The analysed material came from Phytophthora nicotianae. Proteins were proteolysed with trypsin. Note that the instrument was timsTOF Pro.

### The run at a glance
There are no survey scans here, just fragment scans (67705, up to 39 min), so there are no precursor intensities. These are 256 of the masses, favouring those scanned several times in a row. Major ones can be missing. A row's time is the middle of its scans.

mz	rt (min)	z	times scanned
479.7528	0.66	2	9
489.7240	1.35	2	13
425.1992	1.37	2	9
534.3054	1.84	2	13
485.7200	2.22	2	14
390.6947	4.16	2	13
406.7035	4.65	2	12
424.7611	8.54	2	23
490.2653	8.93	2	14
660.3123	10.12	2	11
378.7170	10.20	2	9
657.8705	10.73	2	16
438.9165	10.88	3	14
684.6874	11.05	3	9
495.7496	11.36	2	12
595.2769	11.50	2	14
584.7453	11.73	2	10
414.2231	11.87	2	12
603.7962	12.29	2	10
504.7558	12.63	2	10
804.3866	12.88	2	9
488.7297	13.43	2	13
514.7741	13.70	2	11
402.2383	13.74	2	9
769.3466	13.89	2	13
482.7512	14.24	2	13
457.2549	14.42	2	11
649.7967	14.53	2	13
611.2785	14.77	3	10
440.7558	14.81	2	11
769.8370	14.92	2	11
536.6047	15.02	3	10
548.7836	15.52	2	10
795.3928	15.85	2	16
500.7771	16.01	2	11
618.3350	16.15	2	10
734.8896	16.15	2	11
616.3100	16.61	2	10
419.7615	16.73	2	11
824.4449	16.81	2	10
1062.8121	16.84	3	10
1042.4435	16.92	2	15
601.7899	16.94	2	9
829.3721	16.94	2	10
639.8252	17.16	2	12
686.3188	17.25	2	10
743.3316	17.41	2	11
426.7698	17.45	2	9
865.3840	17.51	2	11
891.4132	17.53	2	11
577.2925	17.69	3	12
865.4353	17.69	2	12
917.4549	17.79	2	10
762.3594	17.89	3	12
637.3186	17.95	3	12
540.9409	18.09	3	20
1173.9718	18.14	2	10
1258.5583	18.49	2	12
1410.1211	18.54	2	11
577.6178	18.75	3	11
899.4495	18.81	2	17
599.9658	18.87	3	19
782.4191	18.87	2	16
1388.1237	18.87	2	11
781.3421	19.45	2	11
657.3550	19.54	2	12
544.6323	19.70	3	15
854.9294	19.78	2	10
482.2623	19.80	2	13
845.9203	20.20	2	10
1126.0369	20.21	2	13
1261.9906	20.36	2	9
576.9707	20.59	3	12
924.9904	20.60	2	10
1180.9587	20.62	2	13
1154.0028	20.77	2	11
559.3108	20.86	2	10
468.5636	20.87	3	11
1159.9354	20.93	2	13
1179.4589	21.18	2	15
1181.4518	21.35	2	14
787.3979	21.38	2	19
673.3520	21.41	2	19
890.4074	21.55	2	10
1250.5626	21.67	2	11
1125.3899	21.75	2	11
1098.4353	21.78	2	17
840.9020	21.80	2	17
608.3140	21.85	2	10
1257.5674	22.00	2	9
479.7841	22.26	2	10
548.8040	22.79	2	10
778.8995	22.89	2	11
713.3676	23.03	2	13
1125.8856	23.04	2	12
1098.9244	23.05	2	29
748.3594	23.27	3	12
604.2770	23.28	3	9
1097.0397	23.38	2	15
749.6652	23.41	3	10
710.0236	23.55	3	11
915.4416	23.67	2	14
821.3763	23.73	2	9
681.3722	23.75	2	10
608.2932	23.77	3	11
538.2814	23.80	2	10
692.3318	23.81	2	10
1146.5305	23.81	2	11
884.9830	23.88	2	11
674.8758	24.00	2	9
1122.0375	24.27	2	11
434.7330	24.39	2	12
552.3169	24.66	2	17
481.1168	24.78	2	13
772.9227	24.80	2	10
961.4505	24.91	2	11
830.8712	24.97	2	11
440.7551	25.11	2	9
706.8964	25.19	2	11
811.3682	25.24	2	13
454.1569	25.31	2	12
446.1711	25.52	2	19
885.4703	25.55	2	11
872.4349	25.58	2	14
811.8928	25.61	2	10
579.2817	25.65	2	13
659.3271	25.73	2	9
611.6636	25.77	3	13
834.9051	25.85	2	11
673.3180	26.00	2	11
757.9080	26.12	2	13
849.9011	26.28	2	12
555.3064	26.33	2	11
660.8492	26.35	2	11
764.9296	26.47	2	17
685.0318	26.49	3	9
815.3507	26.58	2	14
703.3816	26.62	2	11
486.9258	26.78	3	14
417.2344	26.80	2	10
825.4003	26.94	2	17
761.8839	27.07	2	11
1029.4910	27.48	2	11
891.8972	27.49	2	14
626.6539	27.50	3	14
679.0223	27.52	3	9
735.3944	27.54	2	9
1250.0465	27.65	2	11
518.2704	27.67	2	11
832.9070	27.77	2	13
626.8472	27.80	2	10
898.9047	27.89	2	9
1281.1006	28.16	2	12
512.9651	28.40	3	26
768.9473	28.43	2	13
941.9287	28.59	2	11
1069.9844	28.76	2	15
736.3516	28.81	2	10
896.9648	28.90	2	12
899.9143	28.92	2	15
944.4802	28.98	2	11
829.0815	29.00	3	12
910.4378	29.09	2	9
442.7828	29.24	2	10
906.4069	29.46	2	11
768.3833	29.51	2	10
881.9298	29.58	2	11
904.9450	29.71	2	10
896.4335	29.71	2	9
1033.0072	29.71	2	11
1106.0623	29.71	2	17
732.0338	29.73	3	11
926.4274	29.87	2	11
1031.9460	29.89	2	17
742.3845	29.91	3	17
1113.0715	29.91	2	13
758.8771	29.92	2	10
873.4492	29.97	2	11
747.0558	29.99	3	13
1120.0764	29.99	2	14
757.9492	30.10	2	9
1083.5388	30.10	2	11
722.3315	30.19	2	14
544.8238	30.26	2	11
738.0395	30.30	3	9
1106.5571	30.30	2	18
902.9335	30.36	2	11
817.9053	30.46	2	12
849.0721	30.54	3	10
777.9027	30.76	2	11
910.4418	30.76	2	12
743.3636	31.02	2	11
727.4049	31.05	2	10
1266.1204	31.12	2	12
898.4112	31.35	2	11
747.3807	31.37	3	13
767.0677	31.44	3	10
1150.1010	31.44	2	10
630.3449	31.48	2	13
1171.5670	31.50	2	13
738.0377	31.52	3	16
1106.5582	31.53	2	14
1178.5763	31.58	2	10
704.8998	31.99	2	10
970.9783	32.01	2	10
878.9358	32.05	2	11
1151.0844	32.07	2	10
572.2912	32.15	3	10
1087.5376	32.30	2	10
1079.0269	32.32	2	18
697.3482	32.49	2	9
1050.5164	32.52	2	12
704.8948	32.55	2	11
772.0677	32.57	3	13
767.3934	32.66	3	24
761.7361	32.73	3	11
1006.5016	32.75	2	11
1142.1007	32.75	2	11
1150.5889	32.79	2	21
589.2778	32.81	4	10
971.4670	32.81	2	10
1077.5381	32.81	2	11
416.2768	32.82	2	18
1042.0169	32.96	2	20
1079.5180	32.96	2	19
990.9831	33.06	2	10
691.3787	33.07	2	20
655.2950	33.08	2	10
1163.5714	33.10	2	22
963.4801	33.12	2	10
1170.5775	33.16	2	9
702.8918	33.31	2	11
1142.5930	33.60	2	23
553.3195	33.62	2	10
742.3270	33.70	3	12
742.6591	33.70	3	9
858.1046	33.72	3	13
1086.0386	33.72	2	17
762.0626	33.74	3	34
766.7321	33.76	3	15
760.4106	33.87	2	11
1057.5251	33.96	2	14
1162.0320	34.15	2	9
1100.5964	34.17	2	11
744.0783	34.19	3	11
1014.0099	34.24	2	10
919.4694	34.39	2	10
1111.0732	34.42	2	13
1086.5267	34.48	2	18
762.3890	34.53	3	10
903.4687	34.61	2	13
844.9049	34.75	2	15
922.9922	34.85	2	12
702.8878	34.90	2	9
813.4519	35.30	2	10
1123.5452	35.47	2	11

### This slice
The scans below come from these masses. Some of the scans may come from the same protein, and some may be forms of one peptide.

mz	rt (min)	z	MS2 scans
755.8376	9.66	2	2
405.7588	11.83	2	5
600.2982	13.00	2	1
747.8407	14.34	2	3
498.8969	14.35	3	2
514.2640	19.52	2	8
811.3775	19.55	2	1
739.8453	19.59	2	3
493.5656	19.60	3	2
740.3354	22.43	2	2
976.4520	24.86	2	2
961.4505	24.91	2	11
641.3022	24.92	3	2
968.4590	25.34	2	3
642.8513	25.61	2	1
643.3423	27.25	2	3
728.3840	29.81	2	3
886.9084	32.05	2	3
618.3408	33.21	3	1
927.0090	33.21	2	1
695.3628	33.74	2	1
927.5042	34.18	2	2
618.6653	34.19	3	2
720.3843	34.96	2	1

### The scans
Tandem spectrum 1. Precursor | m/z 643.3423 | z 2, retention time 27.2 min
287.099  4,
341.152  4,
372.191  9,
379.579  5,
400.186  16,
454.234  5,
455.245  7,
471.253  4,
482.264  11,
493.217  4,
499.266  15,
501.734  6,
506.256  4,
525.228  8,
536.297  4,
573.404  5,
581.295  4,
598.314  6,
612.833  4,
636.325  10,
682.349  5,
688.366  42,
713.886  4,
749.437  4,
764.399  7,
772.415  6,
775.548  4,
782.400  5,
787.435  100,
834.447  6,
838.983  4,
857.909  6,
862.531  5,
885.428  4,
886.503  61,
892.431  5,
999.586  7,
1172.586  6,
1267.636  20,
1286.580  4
Assignments: 688.366: y6, 787.435: y7 +V, 886.503: y8 +V, 999.586: y9 +L, 287.099: b3 +DGN, 400.186: b4 +L, 581.295: b6-17, 372.191: a4
Candidates:
  DGNLVVN[Deamidated]GEVIR (80%)
  something unlisted (20%)

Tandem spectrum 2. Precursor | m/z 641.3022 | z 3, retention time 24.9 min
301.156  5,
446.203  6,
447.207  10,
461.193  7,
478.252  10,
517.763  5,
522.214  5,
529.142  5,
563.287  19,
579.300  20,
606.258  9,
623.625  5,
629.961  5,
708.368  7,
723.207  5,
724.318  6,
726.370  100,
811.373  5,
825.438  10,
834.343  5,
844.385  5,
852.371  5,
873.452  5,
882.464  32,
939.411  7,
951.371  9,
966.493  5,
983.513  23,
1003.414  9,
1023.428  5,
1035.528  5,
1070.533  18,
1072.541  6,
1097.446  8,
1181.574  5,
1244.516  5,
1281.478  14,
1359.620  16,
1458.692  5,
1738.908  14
Assignments: 478.252: y4, 579.300: y5 +T, 726.370: y6 +F, 825.438: y7 +V, 882.464: y8 +G, 983.513: y9 +T, 1070.533: y10 +S, 1359.620: y12 +C[Carbamidomethyl]E, 1458.692: y13 +V, 811.373: y14(2+) +Y, 301.156: b4, 563.287: b6 +YV, 852.371: b8 +C[Carbamidomethyl]E, 939.411: b9 +S, 1097.446: b11 +TG, 708.368: y6-18, 966.493: y9-17, 1181.574: y11-18, 446.203: b5-18, 834.343: b8-18
Candidates:
  AGATYVC[Carbamidomethyl]ESTGVFTTTEK (99%)

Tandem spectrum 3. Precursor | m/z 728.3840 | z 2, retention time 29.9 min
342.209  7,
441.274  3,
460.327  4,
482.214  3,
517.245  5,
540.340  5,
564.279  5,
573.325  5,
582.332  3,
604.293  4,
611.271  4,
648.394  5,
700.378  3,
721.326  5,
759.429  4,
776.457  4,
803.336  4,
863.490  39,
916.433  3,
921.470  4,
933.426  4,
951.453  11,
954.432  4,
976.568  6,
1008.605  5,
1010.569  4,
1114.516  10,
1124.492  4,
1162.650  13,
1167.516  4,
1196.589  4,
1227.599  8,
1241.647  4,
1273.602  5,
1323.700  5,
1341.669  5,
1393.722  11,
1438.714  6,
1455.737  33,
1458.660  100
Assignments: 648.394: y6, 776.457: y7 +Q, 863.490: y8 +S, 976.568: y9 +L, 1162.650: y10 +W, 759.429: y7-17
Candidates:
  YEWLSQSTLVTK at M+1 (90%)

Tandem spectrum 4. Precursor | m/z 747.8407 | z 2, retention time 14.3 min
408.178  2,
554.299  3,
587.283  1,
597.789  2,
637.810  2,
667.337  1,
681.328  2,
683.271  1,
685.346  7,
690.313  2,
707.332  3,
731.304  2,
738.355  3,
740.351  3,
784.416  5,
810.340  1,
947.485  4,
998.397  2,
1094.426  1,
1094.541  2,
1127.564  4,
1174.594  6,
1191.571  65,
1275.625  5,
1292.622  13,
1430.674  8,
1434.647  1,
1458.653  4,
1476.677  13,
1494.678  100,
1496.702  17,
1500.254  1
Assignments: 554.299: y5, 685.346: y6 +M, 784.416: y7 +V, 947.485: y8 +Y, 1191.571: y10 +PM[Oxidation], 1292.622: y11 +T, 690.313: y12(2+) +S, 810.340: b7, 998.397: b9 +MG, 1127.564: y10-64, 637.810: y11-18(2+), 681.328: y12-18(2+), 1494.678: parent
Candidates:
  DSTPM[Oxidation]YVMGVNHK (99%)

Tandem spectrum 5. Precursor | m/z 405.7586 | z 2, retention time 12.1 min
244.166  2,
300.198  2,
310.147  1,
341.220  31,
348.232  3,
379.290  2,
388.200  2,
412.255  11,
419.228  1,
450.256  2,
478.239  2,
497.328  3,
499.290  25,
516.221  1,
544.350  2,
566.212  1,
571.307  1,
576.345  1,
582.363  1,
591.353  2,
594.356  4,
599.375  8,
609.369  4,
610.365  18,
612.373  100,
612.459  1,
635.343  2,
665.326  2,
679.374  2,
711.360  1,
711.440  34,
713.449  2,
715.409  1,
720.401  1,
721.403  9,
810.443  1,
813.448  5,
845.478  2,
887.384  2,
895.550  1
Assignments: 244.166: y2 +PK, 341.220: y3 +P, 412.255: y4 +A, 499.290: y5 +S, 612.373: y6 +I, 711.440: y7 +V, 594.356: y6-18
Candidates:
  VVISAPPK (99%)

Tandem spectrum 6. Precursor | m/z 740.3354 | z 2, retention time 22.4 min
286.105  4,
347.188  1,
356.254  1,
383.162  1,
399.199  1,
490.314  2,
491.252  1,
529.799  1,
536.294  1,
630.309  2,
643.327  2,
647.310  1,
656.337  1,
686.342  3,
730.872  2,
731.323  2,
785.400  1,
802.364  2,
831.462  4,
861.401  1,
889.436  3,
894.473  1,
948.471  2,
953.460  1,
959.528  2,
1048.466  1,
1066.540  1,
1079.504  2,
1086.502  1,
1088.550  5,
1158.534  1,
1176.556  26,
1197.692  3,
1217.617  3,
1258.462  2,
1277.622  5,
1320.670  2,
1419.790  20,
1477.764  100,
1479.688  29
Assignments: 399.199: y3 +N[Deamidated]HK, 686.342: y6 +MGV, 785.400: y7 +V, 948.471: y8 +Y, 1079.504: y9 +M, 1176.556: y10 +P, 1277.622: y11 +T, 630.309: y11-18(2+), 286.105: b3-18, 383.162: b4-18, 731.323: parent-18(2+)
Candidates:
  DSTPMYVMGVN[Deamidated]HK (85%)
  something unlisted (15%)

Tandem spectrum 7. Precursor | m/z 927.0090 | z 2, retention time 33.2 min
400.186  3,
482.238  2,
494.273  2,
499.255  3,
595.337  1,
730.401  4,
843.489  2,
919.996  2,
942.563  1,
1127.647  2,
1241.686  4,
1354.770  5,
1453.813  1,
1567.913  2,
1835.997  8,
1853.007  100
Assignments: 494.273: y4, 730.401: y6 +HV, 843.489: y7 +I, 942.563: y8 +V, 1127.647: y10 +GQ, 1241.686: y11 +N, 1354.770: y12 +I, 400.186: b4, 499.255: b5 +V, 1853.007: parent
Candidates:
  DGNLVINGQVIHVFTAR (99%)

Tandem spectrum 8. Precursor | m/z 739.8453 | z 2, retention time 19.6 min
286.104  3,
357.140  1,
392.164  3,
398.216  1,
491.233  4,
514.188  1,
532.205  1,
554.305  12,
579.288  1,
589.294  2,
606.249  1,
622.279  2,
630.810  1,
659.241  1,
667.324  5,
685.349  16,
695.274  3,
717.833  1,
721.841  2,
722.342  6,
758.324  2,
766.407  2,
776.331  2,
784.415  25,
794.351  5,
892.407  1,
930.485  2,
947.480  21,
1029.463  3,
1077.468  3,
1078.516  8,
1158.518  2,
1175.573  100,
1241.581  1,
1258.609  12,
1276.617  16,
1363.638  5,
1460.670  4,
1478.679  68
Relative to scan 6, the neutral mass is about 0.98 Da lighter. Moved by the same mass: that scan's y3 to 398.216, y6 to 685.349, y7 to 784.415, y8 to 947.480, y9 to 1078.516.
Assignments: 398.216: y3 +NHK, 554.305: y5 +GV, 685.349: y6 +M, 784.415: y7 +V, 947.480: y8 +Y, 1078.516: y9 +M, 1175.573: y10 +P, 1276.617: y11 +T, 1363.638: y12 +S, 532.205: b5, 695.274: b6 +Y, 794.351: b7 +V, 1258.609: y11-18, 286.104: b3-18, 514.188: b5-18, 776.331: b7-18, 1478.679: parent, 392.164: int(PMY), 491.233: int(PMYV)
Candidates:
  DSTPMYVMGVNHK (99%)

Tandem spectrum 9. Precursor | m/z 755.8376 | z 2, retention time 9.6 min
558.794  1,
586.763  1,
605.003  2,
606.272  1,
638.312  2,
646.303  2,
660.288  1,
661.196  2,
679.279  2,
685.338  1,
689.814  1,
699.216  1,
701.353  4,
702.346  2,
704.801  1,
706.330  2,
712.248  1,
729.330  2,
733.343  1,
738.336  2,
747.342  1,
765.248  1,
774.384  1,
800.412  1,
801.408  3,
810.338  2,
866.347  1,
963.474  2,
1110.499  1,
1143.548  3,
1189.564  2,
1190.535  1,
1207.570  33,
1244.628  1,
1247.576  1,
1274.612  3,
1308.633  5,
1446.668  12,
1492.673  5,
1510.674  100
Compared with scan 4, the neutral mass is about 15.99 Da heavier. Recurring here: that scan's b7. Moved by the same mass: that scan's y6 to 701.353, y7 to 800.412, y8 to 963.474, y10 to 1207.570, y11 to 1308.633.
Assignments: 701.353: y6, 800.412: y7 +V, 963.474: y8 +Y, 1110.499: y9 +M[Oxidation], 1207.570: y10 +P, 1308.633: y11 +T, 810.338: b7, 1190.535: y10-17, 646.303: y11-17(2+), 689.814: y12-17(2+), 747.342: parent-17(2+), 1510.674: parent
Candidates:
  DSTPM[Oxidation]YVM[Oxidation]GVNHK (99%)

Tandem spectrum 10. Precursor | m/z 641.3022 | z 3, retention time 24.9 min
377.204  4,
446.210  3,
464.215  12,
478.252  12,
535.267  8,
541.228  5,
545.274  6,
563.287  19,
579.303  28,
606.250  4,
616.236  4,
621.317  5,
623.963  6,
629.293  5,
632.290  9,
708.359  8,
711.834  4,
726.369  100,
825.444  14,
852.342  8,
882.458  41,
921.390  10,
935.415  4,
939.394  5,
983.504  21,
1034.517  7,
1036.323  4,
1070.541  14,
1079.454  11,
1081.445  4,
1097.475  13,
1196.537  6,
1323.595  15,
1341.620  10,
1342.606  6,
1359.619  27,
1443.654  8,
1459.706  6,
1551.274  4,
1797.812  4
The same precursor as scan 2 and at about the same time. The peaks in common include scan 2's y4, y5, y6, y7, y8, y9, y10 and y12.
Assignments: 377.204: y3 +TEK, 478.252: y4 +T, 579.303: y5 +T, 726.369: y6 +F, 825.444: y7 +V, 882.458: y8 +G, 983.504: y9 +T, 1070.541: y10 +S, 1359.619: y12 +C[Carbamidomethyl]E, 464.215: b5, 563.287: b6 +V, 939.394: b9 +C[Carbamidomethyl]ES, 1097.475: b11 +TG, 1196.537: b12 +V, 708.359: y6-18, 1341.620: y12-18, 1342.606: y12-17, 446.210: b5-18, 545.274: b6-18, 921.390: b9-18, 1079.454: b11-18
Candidates:
  AGATYVC[Carbamidomethyl]ESTGVFTTTEK (99%)

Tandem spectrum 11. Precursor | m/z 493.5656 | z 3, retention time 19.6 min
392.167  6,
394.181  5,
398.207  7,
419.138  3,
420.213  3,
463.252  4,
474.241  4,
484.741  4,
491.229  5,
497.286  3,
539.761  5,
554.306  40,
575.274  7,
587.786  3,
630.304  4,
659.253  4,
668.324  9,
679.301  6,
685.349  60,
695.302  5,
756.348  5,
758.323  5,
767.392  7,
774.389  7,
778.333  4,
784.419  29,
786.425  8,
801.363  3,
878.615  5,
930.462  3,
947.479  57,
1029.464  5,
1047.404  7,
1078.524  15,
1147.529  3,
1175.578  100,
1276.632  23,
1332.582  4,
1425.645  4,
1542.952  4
The same neutral mass as scan 8, at another charge and at about the same time. The peaks in common include scan 8's y5, y6, y7, y8, y9, y10 and y11.
Assignments: 497.286: y4, 554.306: y5 +G, 685.349: y6 +M, 784.419: y7 +V, 947.479: y8 +Y, 474.241: y8(2+), 1078.524: y9 +M, 539.761: y9(2+), 1175.578: y10 +P, 1276.632: y11 +T, 1332.582: b12, 668.324: y6-17, 767.392: y7-17, 930.462: y8-17, 630.304: y11-17(2+), 392.167: int(PMY), 394.181: int(MYV), 679.301: int(PMYVMG)
Candidates:
  DSTPMYVMGVNHK (99%)

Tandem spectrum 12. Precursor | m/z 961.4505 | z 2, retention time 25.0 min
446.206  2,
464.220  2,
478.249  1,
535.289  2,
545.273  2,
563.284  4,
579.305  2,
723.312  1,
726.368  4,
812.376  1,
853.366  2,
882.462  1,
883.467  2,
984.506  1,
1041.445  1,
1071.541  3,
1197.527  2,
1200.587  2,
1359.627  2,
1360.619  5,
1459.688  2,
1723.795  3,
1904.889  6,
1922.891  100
The same neutral mass as scan 2, in a different charge state and at about the same time. Shared peaks include that scan's b6, y4, y5, y6, y8 and y12.
Assignments: 478.249: y4, 579.305: y5 +T, 726.368: y6 +F, 882.462: y8 +GV, 1359.627: y12, 464.220: b5, 563.284: b6 +V, 723.312: b7 +C[Carbamidomethyl], 446.206: b5-18, 545.273: b6-18, 535.289: a6
Candidates:
  AGATYVC[Carbamidomethyl]ESTGVFTTTEK (90%)

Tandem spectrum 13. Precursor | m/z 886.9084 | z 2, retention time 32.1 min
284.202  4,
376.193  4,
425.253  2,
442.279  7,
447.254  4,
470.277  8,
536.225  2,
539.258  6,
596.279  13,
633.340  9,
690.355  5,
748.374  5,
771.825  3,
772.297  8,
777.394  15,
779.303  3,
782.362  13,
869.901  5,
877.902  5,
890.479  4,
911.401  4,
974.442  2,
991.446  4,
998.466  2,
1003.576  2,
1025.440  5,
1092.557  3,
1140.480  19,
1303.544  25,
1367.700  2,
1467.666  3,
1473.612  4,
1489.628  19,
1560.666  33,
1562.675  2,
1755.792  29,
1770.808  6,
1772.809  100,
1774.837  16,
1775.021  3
Assignments: 376.193: y3 +SNR, 539.258: y4 +Y, 596.279: y5 +G, 782.362: y6 +W, 911.401: y7 +E, 1025.440: y8 +N, 1140.480: y9 +D, 1303.544: y10 +Y, 1489.628: y11 +W, 1560.666: y12 +A, 284.202: b3 +LVA, 470.277: b4 +W, 633.340: b5 +Y, 748.374: b6 +D, 991.446: b8 +NE, 771.825: y12-18(2+), 974.442: b8-17, 442.279: a4, 877.902: parent-18(2+), 1772.809: parent
Candidates:
  LVAWYDNEWGYSNR (99%)

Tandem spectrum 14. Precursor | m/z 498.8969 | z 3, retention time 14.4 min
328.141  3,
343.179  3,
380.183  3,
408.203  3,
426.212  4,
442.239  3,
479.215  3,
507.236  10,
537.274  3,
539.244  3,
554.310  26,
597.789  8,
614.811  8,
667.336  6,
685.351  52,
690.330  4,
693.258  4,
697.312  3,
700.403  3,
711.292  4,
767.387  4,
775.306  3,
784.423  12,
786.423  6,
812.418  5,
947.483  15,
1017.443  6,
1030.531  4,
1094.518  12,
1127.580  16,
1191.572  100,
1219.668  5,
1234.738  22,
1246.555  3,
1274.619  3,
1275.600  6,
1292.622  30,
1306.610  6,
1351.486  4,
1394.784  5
The same neutral mass as scan 4, in a different charge state and at about the same time. Recurring here: that scan's y5, y6, y7, y8, y10 and y11.
Assignments: 554.310: y5, 685.351: y6 +M, 343.179: y6(2+), 784.423: y7 +V, 947.483: y8 +Y, 1094.518: y9 +M[Oxidation], 1191.572: y10 +P, 1292.622: y11 +T, 690.330: y12(2+) +S, 767.387: y7-17, 1127.580: y10-64, 1274.619: y11-18, 1275.600: y11-17, 693.258: b6-18, 408.203: int(GVNH)
Candidates:
  DSTPM[Oxidation]YVMGVNHK (99%)

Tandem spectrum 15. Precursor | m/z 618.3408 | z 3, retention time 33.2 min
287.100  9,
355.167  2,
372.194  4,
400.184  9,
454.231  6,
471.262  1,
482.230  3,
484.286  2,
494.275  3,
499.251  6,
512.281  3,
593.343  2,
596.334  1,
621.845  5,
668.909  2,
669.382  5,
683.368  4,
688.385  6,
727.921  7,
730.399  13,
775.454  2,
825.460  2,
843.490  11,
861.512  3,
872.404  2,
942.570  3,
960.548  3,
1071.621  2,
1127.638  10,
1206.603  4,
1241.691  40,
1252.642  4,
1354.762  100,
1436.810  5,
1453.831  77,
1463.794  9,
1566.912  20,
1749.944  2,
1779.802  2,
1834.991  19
The same neutral mass as scan 7, in a different charge state and at about the same time. Recurring here: scan 7's b4, b5, y4, y6, y7, y10, y11 and y12.
Assignments: 494.275: y4, 593.343: y5 +V, 730.399: y6 +H, 843.490: y7 +I, 1127.638: y10 +GQV, 1241.691: y11 +N, 1354.762: y12 +I, 1453.831: y13 +V, 1566.912: y14 +L, 287.100: b3 +DGN, 400.184: b4 +L, 499.251: b5 +V, 1436.810: y13-17, 775.454: y14-17(2+), 482.230: b5-17
Candidates:
  DGNLVINGQVIHVFTAR (99%)

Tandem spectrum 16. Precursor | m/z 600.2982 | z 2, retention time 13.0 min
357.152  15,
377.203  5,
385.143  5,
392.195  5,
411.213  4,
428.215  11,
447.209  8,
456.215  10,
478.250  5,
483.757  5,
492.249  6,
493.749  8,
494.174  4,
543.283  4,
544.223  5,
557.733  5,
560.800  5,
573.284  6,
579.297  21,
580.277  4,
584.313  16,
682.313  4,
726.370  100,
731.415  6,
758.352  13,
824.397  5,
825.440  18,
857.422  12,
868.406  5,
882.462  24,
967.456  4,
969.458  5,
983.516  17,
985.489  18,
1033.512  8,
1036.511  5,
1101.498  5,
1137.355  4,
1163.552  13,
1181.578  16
Relative to scan 2, this peptide measures about 722.30 Da lighter. The peaks in common include scan 2's y4, y5, y6, y7, y8 and y9.
Assignments: 377.203: y3 +TEK, 478.250: y4 +T, 579.297: y5 +T, 726.370: y6 +F, 825.440: y7 +V, 882.462: y8 +G, 983.516: y9 +T, 492.249: y9(2+), 456.215: b5-18
Candidates:
  ESTGVFTTTEK (99%)

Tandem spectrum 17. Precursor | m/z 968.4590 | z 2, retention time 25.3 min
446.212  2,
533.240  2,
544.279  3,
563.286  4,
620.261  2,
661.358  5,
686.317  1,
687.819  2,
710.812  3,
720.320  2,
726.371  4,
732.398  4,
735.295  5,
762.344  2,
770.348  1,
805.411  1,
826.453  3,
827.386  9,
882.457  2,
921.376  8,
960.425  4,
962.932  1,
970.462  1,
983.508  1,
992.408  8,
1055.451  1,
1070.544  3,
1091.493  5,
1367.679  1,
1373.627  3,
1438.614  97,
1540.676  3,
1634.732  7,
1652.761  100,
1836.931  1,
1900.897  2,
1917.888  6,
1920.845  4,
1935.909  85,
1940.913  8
Assignments: 726.371: y6, 882.457: y8 +GV, 983.508: y9 +T, 1070.544: y10 +S, 1373.627: y12 +C[Propionamide]E, 563.286: b6, 446.212: b5-18, 1935.909: parent
Candidates:
  AGATYVC[Propionamide]ESTGVFTTTEK (40%)
  something unlisted (60%)

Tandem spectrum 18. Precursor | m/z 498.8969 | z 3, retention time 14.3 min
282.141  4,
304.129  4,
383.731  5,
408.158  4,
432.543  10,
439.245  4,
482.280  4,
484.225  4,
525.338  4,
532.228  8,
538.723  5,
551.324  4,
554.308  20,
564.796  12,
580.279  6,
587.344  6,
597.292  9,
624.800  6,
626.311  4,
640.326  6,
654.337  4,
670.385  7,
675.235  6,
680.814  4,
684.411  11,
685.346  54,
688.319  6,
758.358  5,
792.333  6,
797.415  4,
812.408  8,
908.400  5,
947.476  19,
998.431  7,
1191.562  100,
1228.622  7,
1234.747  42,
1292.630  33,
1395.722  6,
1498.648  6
The same precursor as scan 14 and at about the same time. Shared peaks include scan 14's y5, y6, y8, y10 and y11.
Assignments: 554.308: y5, 685.346: y6 +M, 947.476: y8 +YV, 1191.562: y10 +PM[Oxidation], 1292.630: y11 +T, 1228.622: y11-64, 792.333: b7-18, 408.158: int(PM[Oxidation]Y)
Candidates:
  DSTPM[Oxidation]YVMGVNHK (90%)

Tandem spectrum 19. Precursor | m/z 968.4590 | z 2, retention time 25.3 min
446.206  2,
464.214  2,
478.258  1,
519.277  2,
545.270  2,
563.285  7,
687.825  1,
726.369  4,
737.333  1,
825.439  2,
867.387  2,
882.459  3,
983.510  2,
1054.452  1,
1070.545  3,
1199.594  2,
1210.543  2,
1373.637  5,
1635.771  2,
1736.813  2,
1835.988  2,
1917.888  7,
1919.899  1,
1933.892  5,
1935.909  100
Against scan 12, the neutral mass is about 14.02 Da heavier. The peaks in common include scan 12's b5, b6, y4, y6 and y8. Moved by the same mass: scan 12's b7 to 737.333, y12 to 1373.637.
Assignments: 478.258: y4, 726.369: y6 +FT, 825.439: y7 +V, 882.459: y8 +G, 983.510: y9 +T, 1070.545: y10 +S, 1199.594: y11 +E, 1373.637: y12 +C[Propionamide], 1635.771: y14 +YV, 1736.813: y15 +T, 464.214: b5, 563.285: b6 +V, 737.333: b7 +C[Propionamide], 1054.452: b10 +EST, 1210.543: b12 +GV, 446.206: b5-18, 545.270: b6-18, 1935.909: parent
Candidates:
  AGATYVC[Propionamide]ESTGVFTTTEK (90%)

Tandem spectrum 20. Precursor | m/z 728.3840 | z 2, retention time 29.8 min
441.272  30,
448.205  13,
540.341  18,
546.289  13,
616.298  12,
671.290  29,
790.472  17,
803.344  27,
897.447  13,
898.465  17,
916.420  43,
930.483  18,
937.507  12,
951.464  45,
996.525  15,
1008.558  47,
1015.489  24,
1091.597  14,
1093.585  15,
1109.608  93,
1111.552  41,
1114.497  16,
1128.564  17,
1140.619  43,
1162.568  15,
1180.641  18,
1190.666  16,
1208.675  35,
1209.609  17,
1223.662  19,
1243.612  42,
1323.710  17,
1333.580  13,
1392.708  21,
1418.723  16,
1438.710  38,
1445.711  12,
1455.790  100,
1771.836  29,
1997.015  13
Assignments: 448.205: y4, 803.344: y7 +HM[Oxidation]A, 916.420: y8 +L, 1015.489: y9 +V, 1128.564: y10 +L, 1243.612: y11 +D, 441.272: b4, 540.341: b5 +V, 937.507: b8 +LHM[Oxidation], 1008.558: b9 +A, 1109.608: b10 +T, 1208.675: b11 +V, 1323.710: b12 +D, 1111.552: y10-17, 1091.597: b10-18, 1190.666: b11-18
Candidates:
  LVDLVLHM[Oxidation]ATVDN (99%)

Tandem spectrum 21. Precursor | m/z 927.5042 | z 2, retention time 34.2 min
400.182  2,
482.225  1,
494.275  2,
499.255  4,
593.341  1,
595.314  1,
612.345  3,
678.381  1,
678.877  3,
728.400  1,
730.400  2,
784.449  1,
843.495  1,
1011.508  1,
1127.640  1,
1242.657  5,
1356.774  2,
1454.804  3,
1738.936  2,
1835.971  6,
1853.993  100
Against scan 7, this peptide measures about 0.99 Da heavier. Recurring here: that scan's b4, b5, y4, y6, y7 and y10. Shifted by that mass: scan 7's y11 to 1242.657.
Assignments: 494.275: y4, 593.341: y5 +V, 730.400: y6 +H, 843.495: y7 +I, 1127.640: y10 +GQV, 1242.657: y11 +N[Deamidated], 678.381: y12(2+) +I, 1454.804: y13 +V, 784.449: y14(2+) +L, 1738.936: y16 +GN, 400.182: b4, 499.255: b5 +V, 612.345: b6 +I, 1011.508: b10, 482.225: b5-17, 595.314: b6-17, 1853.993: parent
Candidates:
  DGNLVIN[Deamidated]GQVIHVFTAR (95%)

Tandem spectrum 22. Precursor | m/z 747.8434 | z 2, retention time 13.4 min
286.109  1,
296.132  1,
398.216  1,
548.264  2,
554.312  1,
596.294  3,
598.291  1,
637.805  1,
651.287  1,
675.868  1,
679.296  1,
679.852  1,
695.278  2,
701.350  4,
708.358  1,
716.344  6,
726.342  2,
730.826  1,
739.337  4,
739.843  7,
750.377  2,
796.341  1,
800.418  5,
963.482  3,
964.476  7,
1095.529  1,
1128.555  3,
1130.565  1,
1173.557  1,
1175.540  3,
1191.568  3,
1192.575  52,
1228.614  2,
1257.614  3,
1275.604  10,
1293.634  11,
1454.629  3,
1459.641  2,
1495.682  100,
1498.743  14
Compared with scan 9, the neutral mass is about 15.99 Da lighter. The peaks in common include that scan's y6, y7 and y8. Moved by the same mass: that scan's y10 to 1191.568.
Assignments: 398.216: y3 +NHK, 554.312: y5 +GV, 701.350: y6 +M[Oxidation], 800.418: y7 +V, 963.482: y8 +Y, 1191.568: y10 +PM, 596.294: y10(2+), 695.278: b6, 1275.604: y11-17, 637.805: y11-18(2+), 286.109: b3-18, 739.337: parent-17(2+)
Candidates:
  DSTPMYVM[Oxidation]GVNHK (90%)

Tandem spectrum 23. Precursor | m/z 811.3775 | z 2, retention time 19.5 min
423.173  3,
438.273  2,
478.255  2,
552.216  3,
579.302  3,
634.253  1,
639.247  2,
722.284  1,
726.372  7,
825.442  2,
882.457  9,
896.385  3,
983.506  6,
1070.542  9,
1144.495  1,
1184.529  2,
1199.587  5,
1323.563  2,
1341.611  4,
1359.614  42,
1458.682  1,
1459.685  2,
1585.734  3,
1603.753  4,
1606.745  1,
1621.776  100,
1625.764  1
Compared with scan 2, the neutral mass is about 300.14 Da lighter. The peaks in common include scan 2's y5, y6, y7, y8, y9, y10, y12 and y13. Shifted by that mass: that scan's b8 to 552.216 (b4 here).
Assignments: 478.255: y4, 579.302: y5 +T, 726.372: y6 +F, 825.442: y7 +V, 882.457: y8 +G, 983.506: y9 +T, 1070.542: y10 +S, 1199.587: y11 +E, 1359.614: y12 +C[Carbamidomethyl], 1458.682: y13 +V, 423.173: b3 +YVC[Carbamidomethyl], 552.216: b4 +E, 639.247: b5 +S, 896.385: b8 +TGV, 1144.495: b10 +FT, 1341.611: y12-18, 722.284: b6-18, 1459.685: y13 isotope
Candidates:
  YVC[Carbamidomethyl]ESTGVFTTTEK (99%)

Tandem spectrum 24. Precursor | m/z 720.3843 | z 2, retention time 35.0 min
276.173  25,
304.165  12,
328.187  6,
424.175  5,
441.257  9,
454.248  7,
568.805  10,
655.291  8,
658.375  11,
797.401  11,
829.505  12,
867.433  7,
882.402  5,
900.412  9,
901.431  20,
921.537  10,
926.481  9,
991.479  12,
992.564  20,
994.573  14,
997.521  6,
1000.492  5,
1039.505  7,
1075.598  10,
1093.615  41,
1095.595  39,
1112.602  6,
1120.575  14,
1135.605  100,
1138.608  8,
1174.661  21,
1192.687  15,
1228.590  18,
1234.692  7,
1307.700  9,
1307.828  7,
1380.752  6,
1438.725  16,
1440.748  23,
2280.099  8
Against scan 20, the neutral mass is about 16.00 Da lighter. Moved by the same mass: that scan's b9 to 992.564, b10 to 1093.615, b11 to 1192.687, b12 to 1307.700, y8 to 900.412.
Assignments: 900.412: y8, 328.187: b3 +LVD, 921.537: b8, 992.564: b9 +A, 1093.615: b10 +T, 1192.687: b11 +V, 1307.700: b12 +D, 882.402: y8-18, 1075.598: b10-18, 1174.661: b11-18
Candidates:
  LVDLVLHMATVDN (99%)

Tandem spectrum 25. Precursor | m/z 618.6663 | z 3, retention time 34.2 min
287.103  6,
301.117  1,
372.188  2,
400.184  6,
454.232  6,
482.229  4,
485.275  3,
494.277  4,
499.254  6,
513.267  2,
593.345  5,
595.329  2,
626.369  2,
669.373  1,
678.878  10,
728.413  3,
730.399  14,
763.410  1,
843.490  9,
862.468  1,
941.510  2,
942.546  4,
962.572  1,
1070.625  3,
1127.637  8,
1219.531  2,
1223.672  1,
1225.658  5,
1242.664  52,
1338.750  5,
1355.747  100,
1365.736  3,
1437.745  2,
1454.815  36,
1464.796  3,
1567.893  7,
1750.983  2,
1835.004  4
Same neutral mass as scan 21, at another charge and at about the same time. The peaks in common include that scan's b5, y4, y5, y6, y7, y10, y11 and y13.
Assignments: 494.277: y4, 593.345: y5 +V, 730.399: y6 +H, 843.490: y7 +I, 942.546: y8 +V, 1070.625: y9 +Q, 1127.637: y10 +G, 1242.664: y11 +N[Deamidated], 1355.747: y12 +I, 1454.815: y13 +V, 1567.893: y14 +L, 287.103: b3 +DGN, 400.184: b4 +L, 499.254: b5 +V, 669.373: y12-18(2+), 482.229: b5-17, 372.188: a4, 301.117: int(N[Deamidated]GQ)
Candidates:
  DGNLVIN[Deamidated]GQVIHVFTAR (98%)

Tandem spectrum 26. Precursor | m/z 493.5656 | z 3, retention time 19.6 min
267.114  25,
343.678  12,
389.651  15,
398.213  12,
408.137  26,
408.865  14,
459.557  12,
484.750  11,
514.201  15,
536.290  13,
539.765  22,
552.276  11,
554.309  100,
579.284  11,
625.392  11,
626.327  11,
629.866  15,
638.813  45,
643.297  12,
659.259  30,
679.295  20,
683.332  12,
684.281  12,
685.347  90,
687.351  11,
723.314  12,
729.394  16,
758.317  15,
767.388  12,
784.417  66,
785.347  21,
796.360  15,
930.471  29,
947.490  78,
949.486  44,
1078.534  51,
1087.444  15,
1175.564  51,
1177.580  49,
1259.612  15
The same precursor as scan 11 and at about the same time. Recurring here: scan 11's y5, y6, y7, y8, y9, y9(2+) and y10.
Assignments: 398.213: y3 +NHK, 554.309: y5 +GV, 685.347: y6 +M, 784.417: y7 +V, 947.490: y8 +Y, 1078.534: y9 +M, 539.765: y9(2+), 1175.564: y10 +P, 638.813: y11(2+) +T, 767.388: y7-17, 1259.612: y11-17, 514.201: b5-18, 679.295: int(PMYVMG)
Candidates:
  DSTPMYVMGVNHK (99%)

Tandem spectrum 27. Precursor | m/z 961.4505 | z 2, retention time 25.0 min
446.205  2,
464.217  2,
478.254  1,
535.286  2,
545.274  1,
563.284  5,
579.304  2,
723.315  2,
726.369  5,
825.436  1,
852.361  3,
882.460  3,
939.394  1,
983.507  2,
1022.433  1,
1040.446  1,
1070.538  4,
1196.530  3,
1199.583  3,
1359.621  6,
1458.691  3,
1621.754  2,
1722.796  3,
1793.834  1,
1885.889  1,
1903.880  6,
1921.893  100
The same precursor as scan 12 and at about the same time. Recurring here: that scan's b5, b6, b7, y4, y5, y6, y8 and y12.
Assignments: 478.254: y4, 579.304: y5 +T, 726.369: y6 +F, 825.436: y7 +V, 882.460: y8 +G, 983.507: y9 +T, 1070.538: y10 +S, 1199.583: y11 +E, 1359.621: y12 +C[Carbamidomethyl], 1458.691: y13 +V, 1621.754: y14 +Y, 1722.796: y15 +T, 1793.834: y16 +A, 464.217: b5, 563.284: b6 +V, 723.315: b7 +C[Carbamidomethyl], 852.361: b8 +E, 939.394: b9 +S, 1040.446: b10 +T, 1196.530: b12 +GV, 446.205: b5-18, 545.274: b6-18, 1022.433: b10-18, 535.286: a6, 1921.893: parent
Candidates:
  AGATYVC[Carbamidomethyl]ESTGVFTTTEK (99%)

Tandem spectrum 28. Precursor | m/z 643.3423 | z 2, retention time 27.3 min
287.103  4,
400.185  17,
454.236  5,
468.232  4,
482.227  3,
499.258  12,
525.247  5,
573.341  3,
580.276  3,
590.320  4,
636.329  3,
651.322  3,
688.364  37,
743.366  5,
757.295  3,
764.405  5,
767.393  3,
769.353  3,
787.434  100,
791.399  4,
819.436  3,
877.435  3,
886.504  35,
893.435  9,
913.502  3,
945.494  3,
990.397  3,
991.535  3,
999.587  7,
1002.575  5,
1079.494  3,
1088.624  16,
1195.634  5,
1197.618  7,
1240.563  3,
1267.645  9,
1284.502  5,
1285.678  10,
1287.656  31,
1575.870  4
Assignments: 573.341: y5, 688.364: y6 +N[Deamidated], 787.434: y7 +V, 886.504: y8 +V, 999.587: y9 +L, 287.103: b3 +DGN, 400.185: b4 +L, 499.258: b5 +V, 482.227: b5-17, 1285.678: parent
Candidates:
  DGNLVVN[Deamidated]GEVIR (90%)

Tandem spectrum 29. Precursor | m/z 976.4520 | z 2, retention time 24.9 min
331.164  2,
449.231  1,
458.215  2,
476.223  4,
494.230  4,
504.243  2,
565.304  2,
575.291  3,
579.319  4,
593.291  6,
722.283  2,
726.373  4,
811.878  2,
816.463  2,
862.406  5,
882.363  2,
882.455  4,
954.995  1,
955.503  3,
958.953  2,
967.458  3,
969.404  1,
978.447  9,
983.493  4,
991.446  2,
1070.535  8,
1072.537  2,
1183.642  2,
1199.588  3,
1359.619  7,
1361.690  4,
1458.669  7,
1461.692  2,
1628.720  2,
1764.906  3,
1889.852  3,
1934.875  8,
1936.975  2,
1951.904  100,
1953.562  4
Relative to scan 23, the neutral mass is about 330.15 Da heavier. The peaks in common include scan 23's y6, y8, y9, y10, y11, y12 and y13. Moved by the same mass: scan 23's b4 to 882.363 (b8 here), b5 to 969.404 (b9 here).
Assignments: 726.373: y6, 882.455: y8 +GV, 983.493: y9 +T, 1070.535: y10 +S, 1199.588: y11 +E, 1359.619: y12 +C[Carbamidomethyl], 1458.669: y13 +V, 331.164: b4, 494.230: b5 +Y, 593.291: b6 +V, 882.363: b8 +C[Carbamidomethyl]E, 969.404: b9 +S, 476.223: b5-18, 575.291: b6-18, 967.458: parent-18(2+), 1951.904: parent
Candidates:
  ASATYVC[Carbamidomethyl]ESTGVFTTTEK (90%)

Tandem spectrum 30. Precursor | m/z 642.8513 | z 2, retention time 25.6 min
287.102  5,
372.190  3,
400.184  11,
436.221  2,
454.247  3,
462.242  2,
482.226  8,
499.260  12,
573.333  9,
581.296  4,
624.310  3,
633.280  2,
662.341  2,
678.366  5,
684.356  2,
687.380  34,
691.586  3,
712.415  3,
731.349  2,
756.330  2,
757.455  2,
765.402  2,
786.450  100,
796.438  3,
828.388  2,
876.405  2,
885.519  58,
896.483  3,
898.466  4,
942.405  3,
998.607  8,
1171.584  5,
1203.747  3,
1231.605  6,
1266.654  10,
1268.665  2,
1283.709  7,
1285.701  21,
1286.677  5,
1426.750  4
Compared with scan 28, the neutral mass is about 0.98 Da lighter. Shared peaks include scan 28's b3, b4, b5 and y5. Moved by the same mass: that scan's y6 to 687.380, y7 to 786.450, y8 to 885.519, y9 to 998.607.
Assignments: 573.333: y5, 687.380: y6 +N, 786.450: y7 +V, 885.519: y8 +V, 998.607: y9 +L, 287.102: b3 +DGN, 400.184: b4 +L, 499.260: b5 +V, 482.226: b5-17, 581.296: b6-17, 372.190: a4
Candidates:
  DGNLVVNGEVIR (90%)

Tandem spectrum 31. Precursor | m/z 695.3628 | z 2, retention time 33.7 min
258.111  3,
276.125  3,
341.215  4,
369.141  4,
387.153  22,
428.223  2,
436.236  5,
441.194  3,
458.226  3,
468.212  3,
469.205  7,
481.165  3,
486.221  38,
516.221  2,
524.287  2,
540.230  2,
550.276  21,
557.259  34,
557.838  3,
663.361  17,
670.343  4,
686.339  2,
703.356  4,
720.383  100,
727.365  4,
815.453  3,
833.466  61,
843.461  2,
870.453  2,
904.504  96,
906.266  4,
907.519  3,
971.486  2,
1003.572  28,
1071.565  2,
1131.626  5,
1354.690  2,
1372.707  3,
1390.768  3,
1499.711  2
Assignments: 436.236: y4, 550.276: y5 +N, 663.361: y6 +I, 720.383: y7 +G, 833.466: y8 +I, 904.504: y9 +A, 1003.572: y10 +V, 1131.626: y11 +Q, 387.153: b3 +[Acetyl]-SEQ, 486.221: b4 +V, 557.259: b5 +A, 670.343: b6 +I, 727.365: b7 +G, 703.356: y7-17, 369.141: b3-18, 468.212: b4-18, 540.230: b5-17, 458.226: a4, 258.111: int(EQ)
Candidates:
  [Acetyl]-SEQVAIGINGFGR (99%)

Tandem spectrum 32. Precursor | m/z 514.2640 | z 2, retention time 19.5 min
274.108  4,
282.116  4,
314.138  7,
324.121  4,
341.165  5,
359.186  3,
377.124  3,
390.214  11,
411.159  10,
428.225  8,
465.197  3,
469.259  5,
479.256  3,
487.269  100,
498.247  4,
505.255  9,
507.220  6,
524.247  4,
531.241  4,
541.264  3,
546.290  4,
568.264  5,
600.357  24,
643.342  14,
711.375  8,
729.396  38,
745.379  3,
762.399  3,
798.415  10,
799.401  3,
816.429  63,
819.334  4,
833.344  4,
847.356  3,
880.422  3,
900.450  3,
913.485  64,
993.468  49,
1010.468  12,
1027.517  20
Assignments: 390.214: y3 +WGK, 487.269: y4 +P, 600.357: y5 +I, 729.396: y6 +E, 816.429: y7 +S, 913.485: y8 +P, 541.264: b5, 469.259: y4-18, 798.415: y7-18, 799.401: y7-17, 314.138: int(PSE), 341.165: int(PWG)
Candidates:
  NPSEIPWGK (99%)

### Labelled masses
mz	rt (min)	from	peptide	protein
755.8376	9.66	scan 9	DSTPM[Oxidation]YVM[Oxidation]GVNHK	Glyceraldehyde-3-phosphate dehydrogenase (A0A0W8CA57)
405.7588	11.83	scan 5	VVISAPPK	Glyceraldehyde-3-phosphate dehydrogenase (A0A0W8CA57)
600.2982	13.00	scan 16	ESTGVFTTTEK	Glyceraldehyde-3-phosphate dehydrogenase (A0A0W8CA57)
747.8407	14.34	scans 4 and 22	DSTPM[Oxidation]YVMGVNHK	Glyceraldehyde-3-phosphate dehydrogenase (A0A0W8CA57)
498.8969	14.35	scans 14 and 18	DSTPM[Oxidation]YVMGVNHK	Glyceraldehyde-3-phosphate dehydrogenase (A0A0W8CA57)
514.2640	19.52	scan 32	NPSEIPWGK	Glyceraldehyde-3-phosphate dehydrogenase (A0A0W8CA57)
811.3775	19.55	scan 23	YVC[Carbamidomethyl]ESTGVFTTTEK	Glyceraldehyde-3-phosphate dehydrogenase (A0A0W8CA57)
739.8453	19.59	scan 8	DSTPMYVMGVNHK	Glyceraldehyde-3-phosphate dehydrogenase (A0A0W8CA57)
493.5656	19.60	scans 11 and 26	DSTPMYVMGVNHK	Glyceraldehyde-3-phosphate dehydrogenase (A0A0W8CA57)
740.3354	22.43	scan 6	DSTPMYVMGVN[Deamidated]HK	Glyceraldehyde-3-phosphate dehydrogenase (A0A0W8CA57)
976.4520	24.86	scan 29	ASATYVC[Carbamidomethyl]ESTGVFTTTEK	a variant or close relative of Glyceraldehyde-3-phosphate dehydrogenase (A0A0W8CA57)
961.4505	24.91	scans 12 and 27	AGATYVC[Carbamidomethyl]ESTGVFTTTEK	Glyceraldehyde-3-phosphate dehydrogenase (A0A0W8CA57)
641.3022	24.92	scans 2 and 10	AGATYVC[Carbamidomethyl]ESTGVFTTTEK	Glyceraldehyde-3-phosphate dehydrogenase (A0A0W8CA57)
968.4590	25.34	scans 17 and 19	AGATYVC[Propionamide]ESTGVFTTTEK	Glyceraldehyde-3-phosphate dehydrogenase (A0A0W8CA57)
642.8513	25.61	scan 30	DGNLVVNGEVIR	a variant or close relative of Glyceraldehyde-3-phosphate dehydrogenase (A0A0W8CA57)
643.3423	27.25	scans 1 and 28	DGNLVVN[Deamidated]GEVIR	a variant or close relative of Glyceraldehyde-3-phosphate dehydrogenase (A0A0W8CA57)
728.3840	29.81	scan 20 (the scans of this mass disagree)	LVDLVLHM[Oxidation]ATVDN	a variant or close relative of Glyceraldehyde-3-phosphate dehydrogenase (A0A0W8CA57)
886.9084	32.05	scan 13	LVAWYDNEWGYSNR	a variant or close relative of Glyceraldehyde-3-phosphate dehydrogenase (A0A0W8CA57)
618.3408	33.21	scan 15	DGNLVINGQVIHVFTAR	Glyceraldehyde-3-phosphate dehydrogenase (A0A0W8CA57)
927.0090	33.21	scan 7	DGNLVINGQVIHVFTAR	Glyceraldehyde-3-phosphate dehydrogenase (A0A0W8CA57)
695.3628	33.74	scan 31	[Acetyl]-SEQVAIGINGFGR	Glyceraldehyde-3-phosphate dehydrogenase (A0A0W8CA57)
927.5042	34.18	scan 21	DGNLVIN[Deamidated]GQVIHVFTAR	Glyceraldehyde-3-phosphate dehydrogenase (A0A0W8CA57)
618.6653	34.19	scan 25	DGNLVIN[Deamidated]GQVIHVFTAR	Glyceraldehyde-3-phosphate dehydrogenase (A0A0W8CA57)
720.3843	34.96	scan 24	LVDLVLHMATVDN	a variant or close relative of Glyceraldehyde-3-phosphate dehydrogenase (A0A0W8CA57)

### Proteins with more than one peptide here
- Scans 2, 4, 5, 6, 7, 8, 9, 10, 11, 12, 13, 14, 15, 16, 18, 19, 20, 21, 22, 23, 24, 25, 26, 27, 28, 29, 30, 31 and 32: 12 peptides of Glyceraldehyde-3-phosphate dehydrogenase (AM588_10000198, A0A0W8CA57) or of its close relatives. Scans 1 and 17 may belong here too.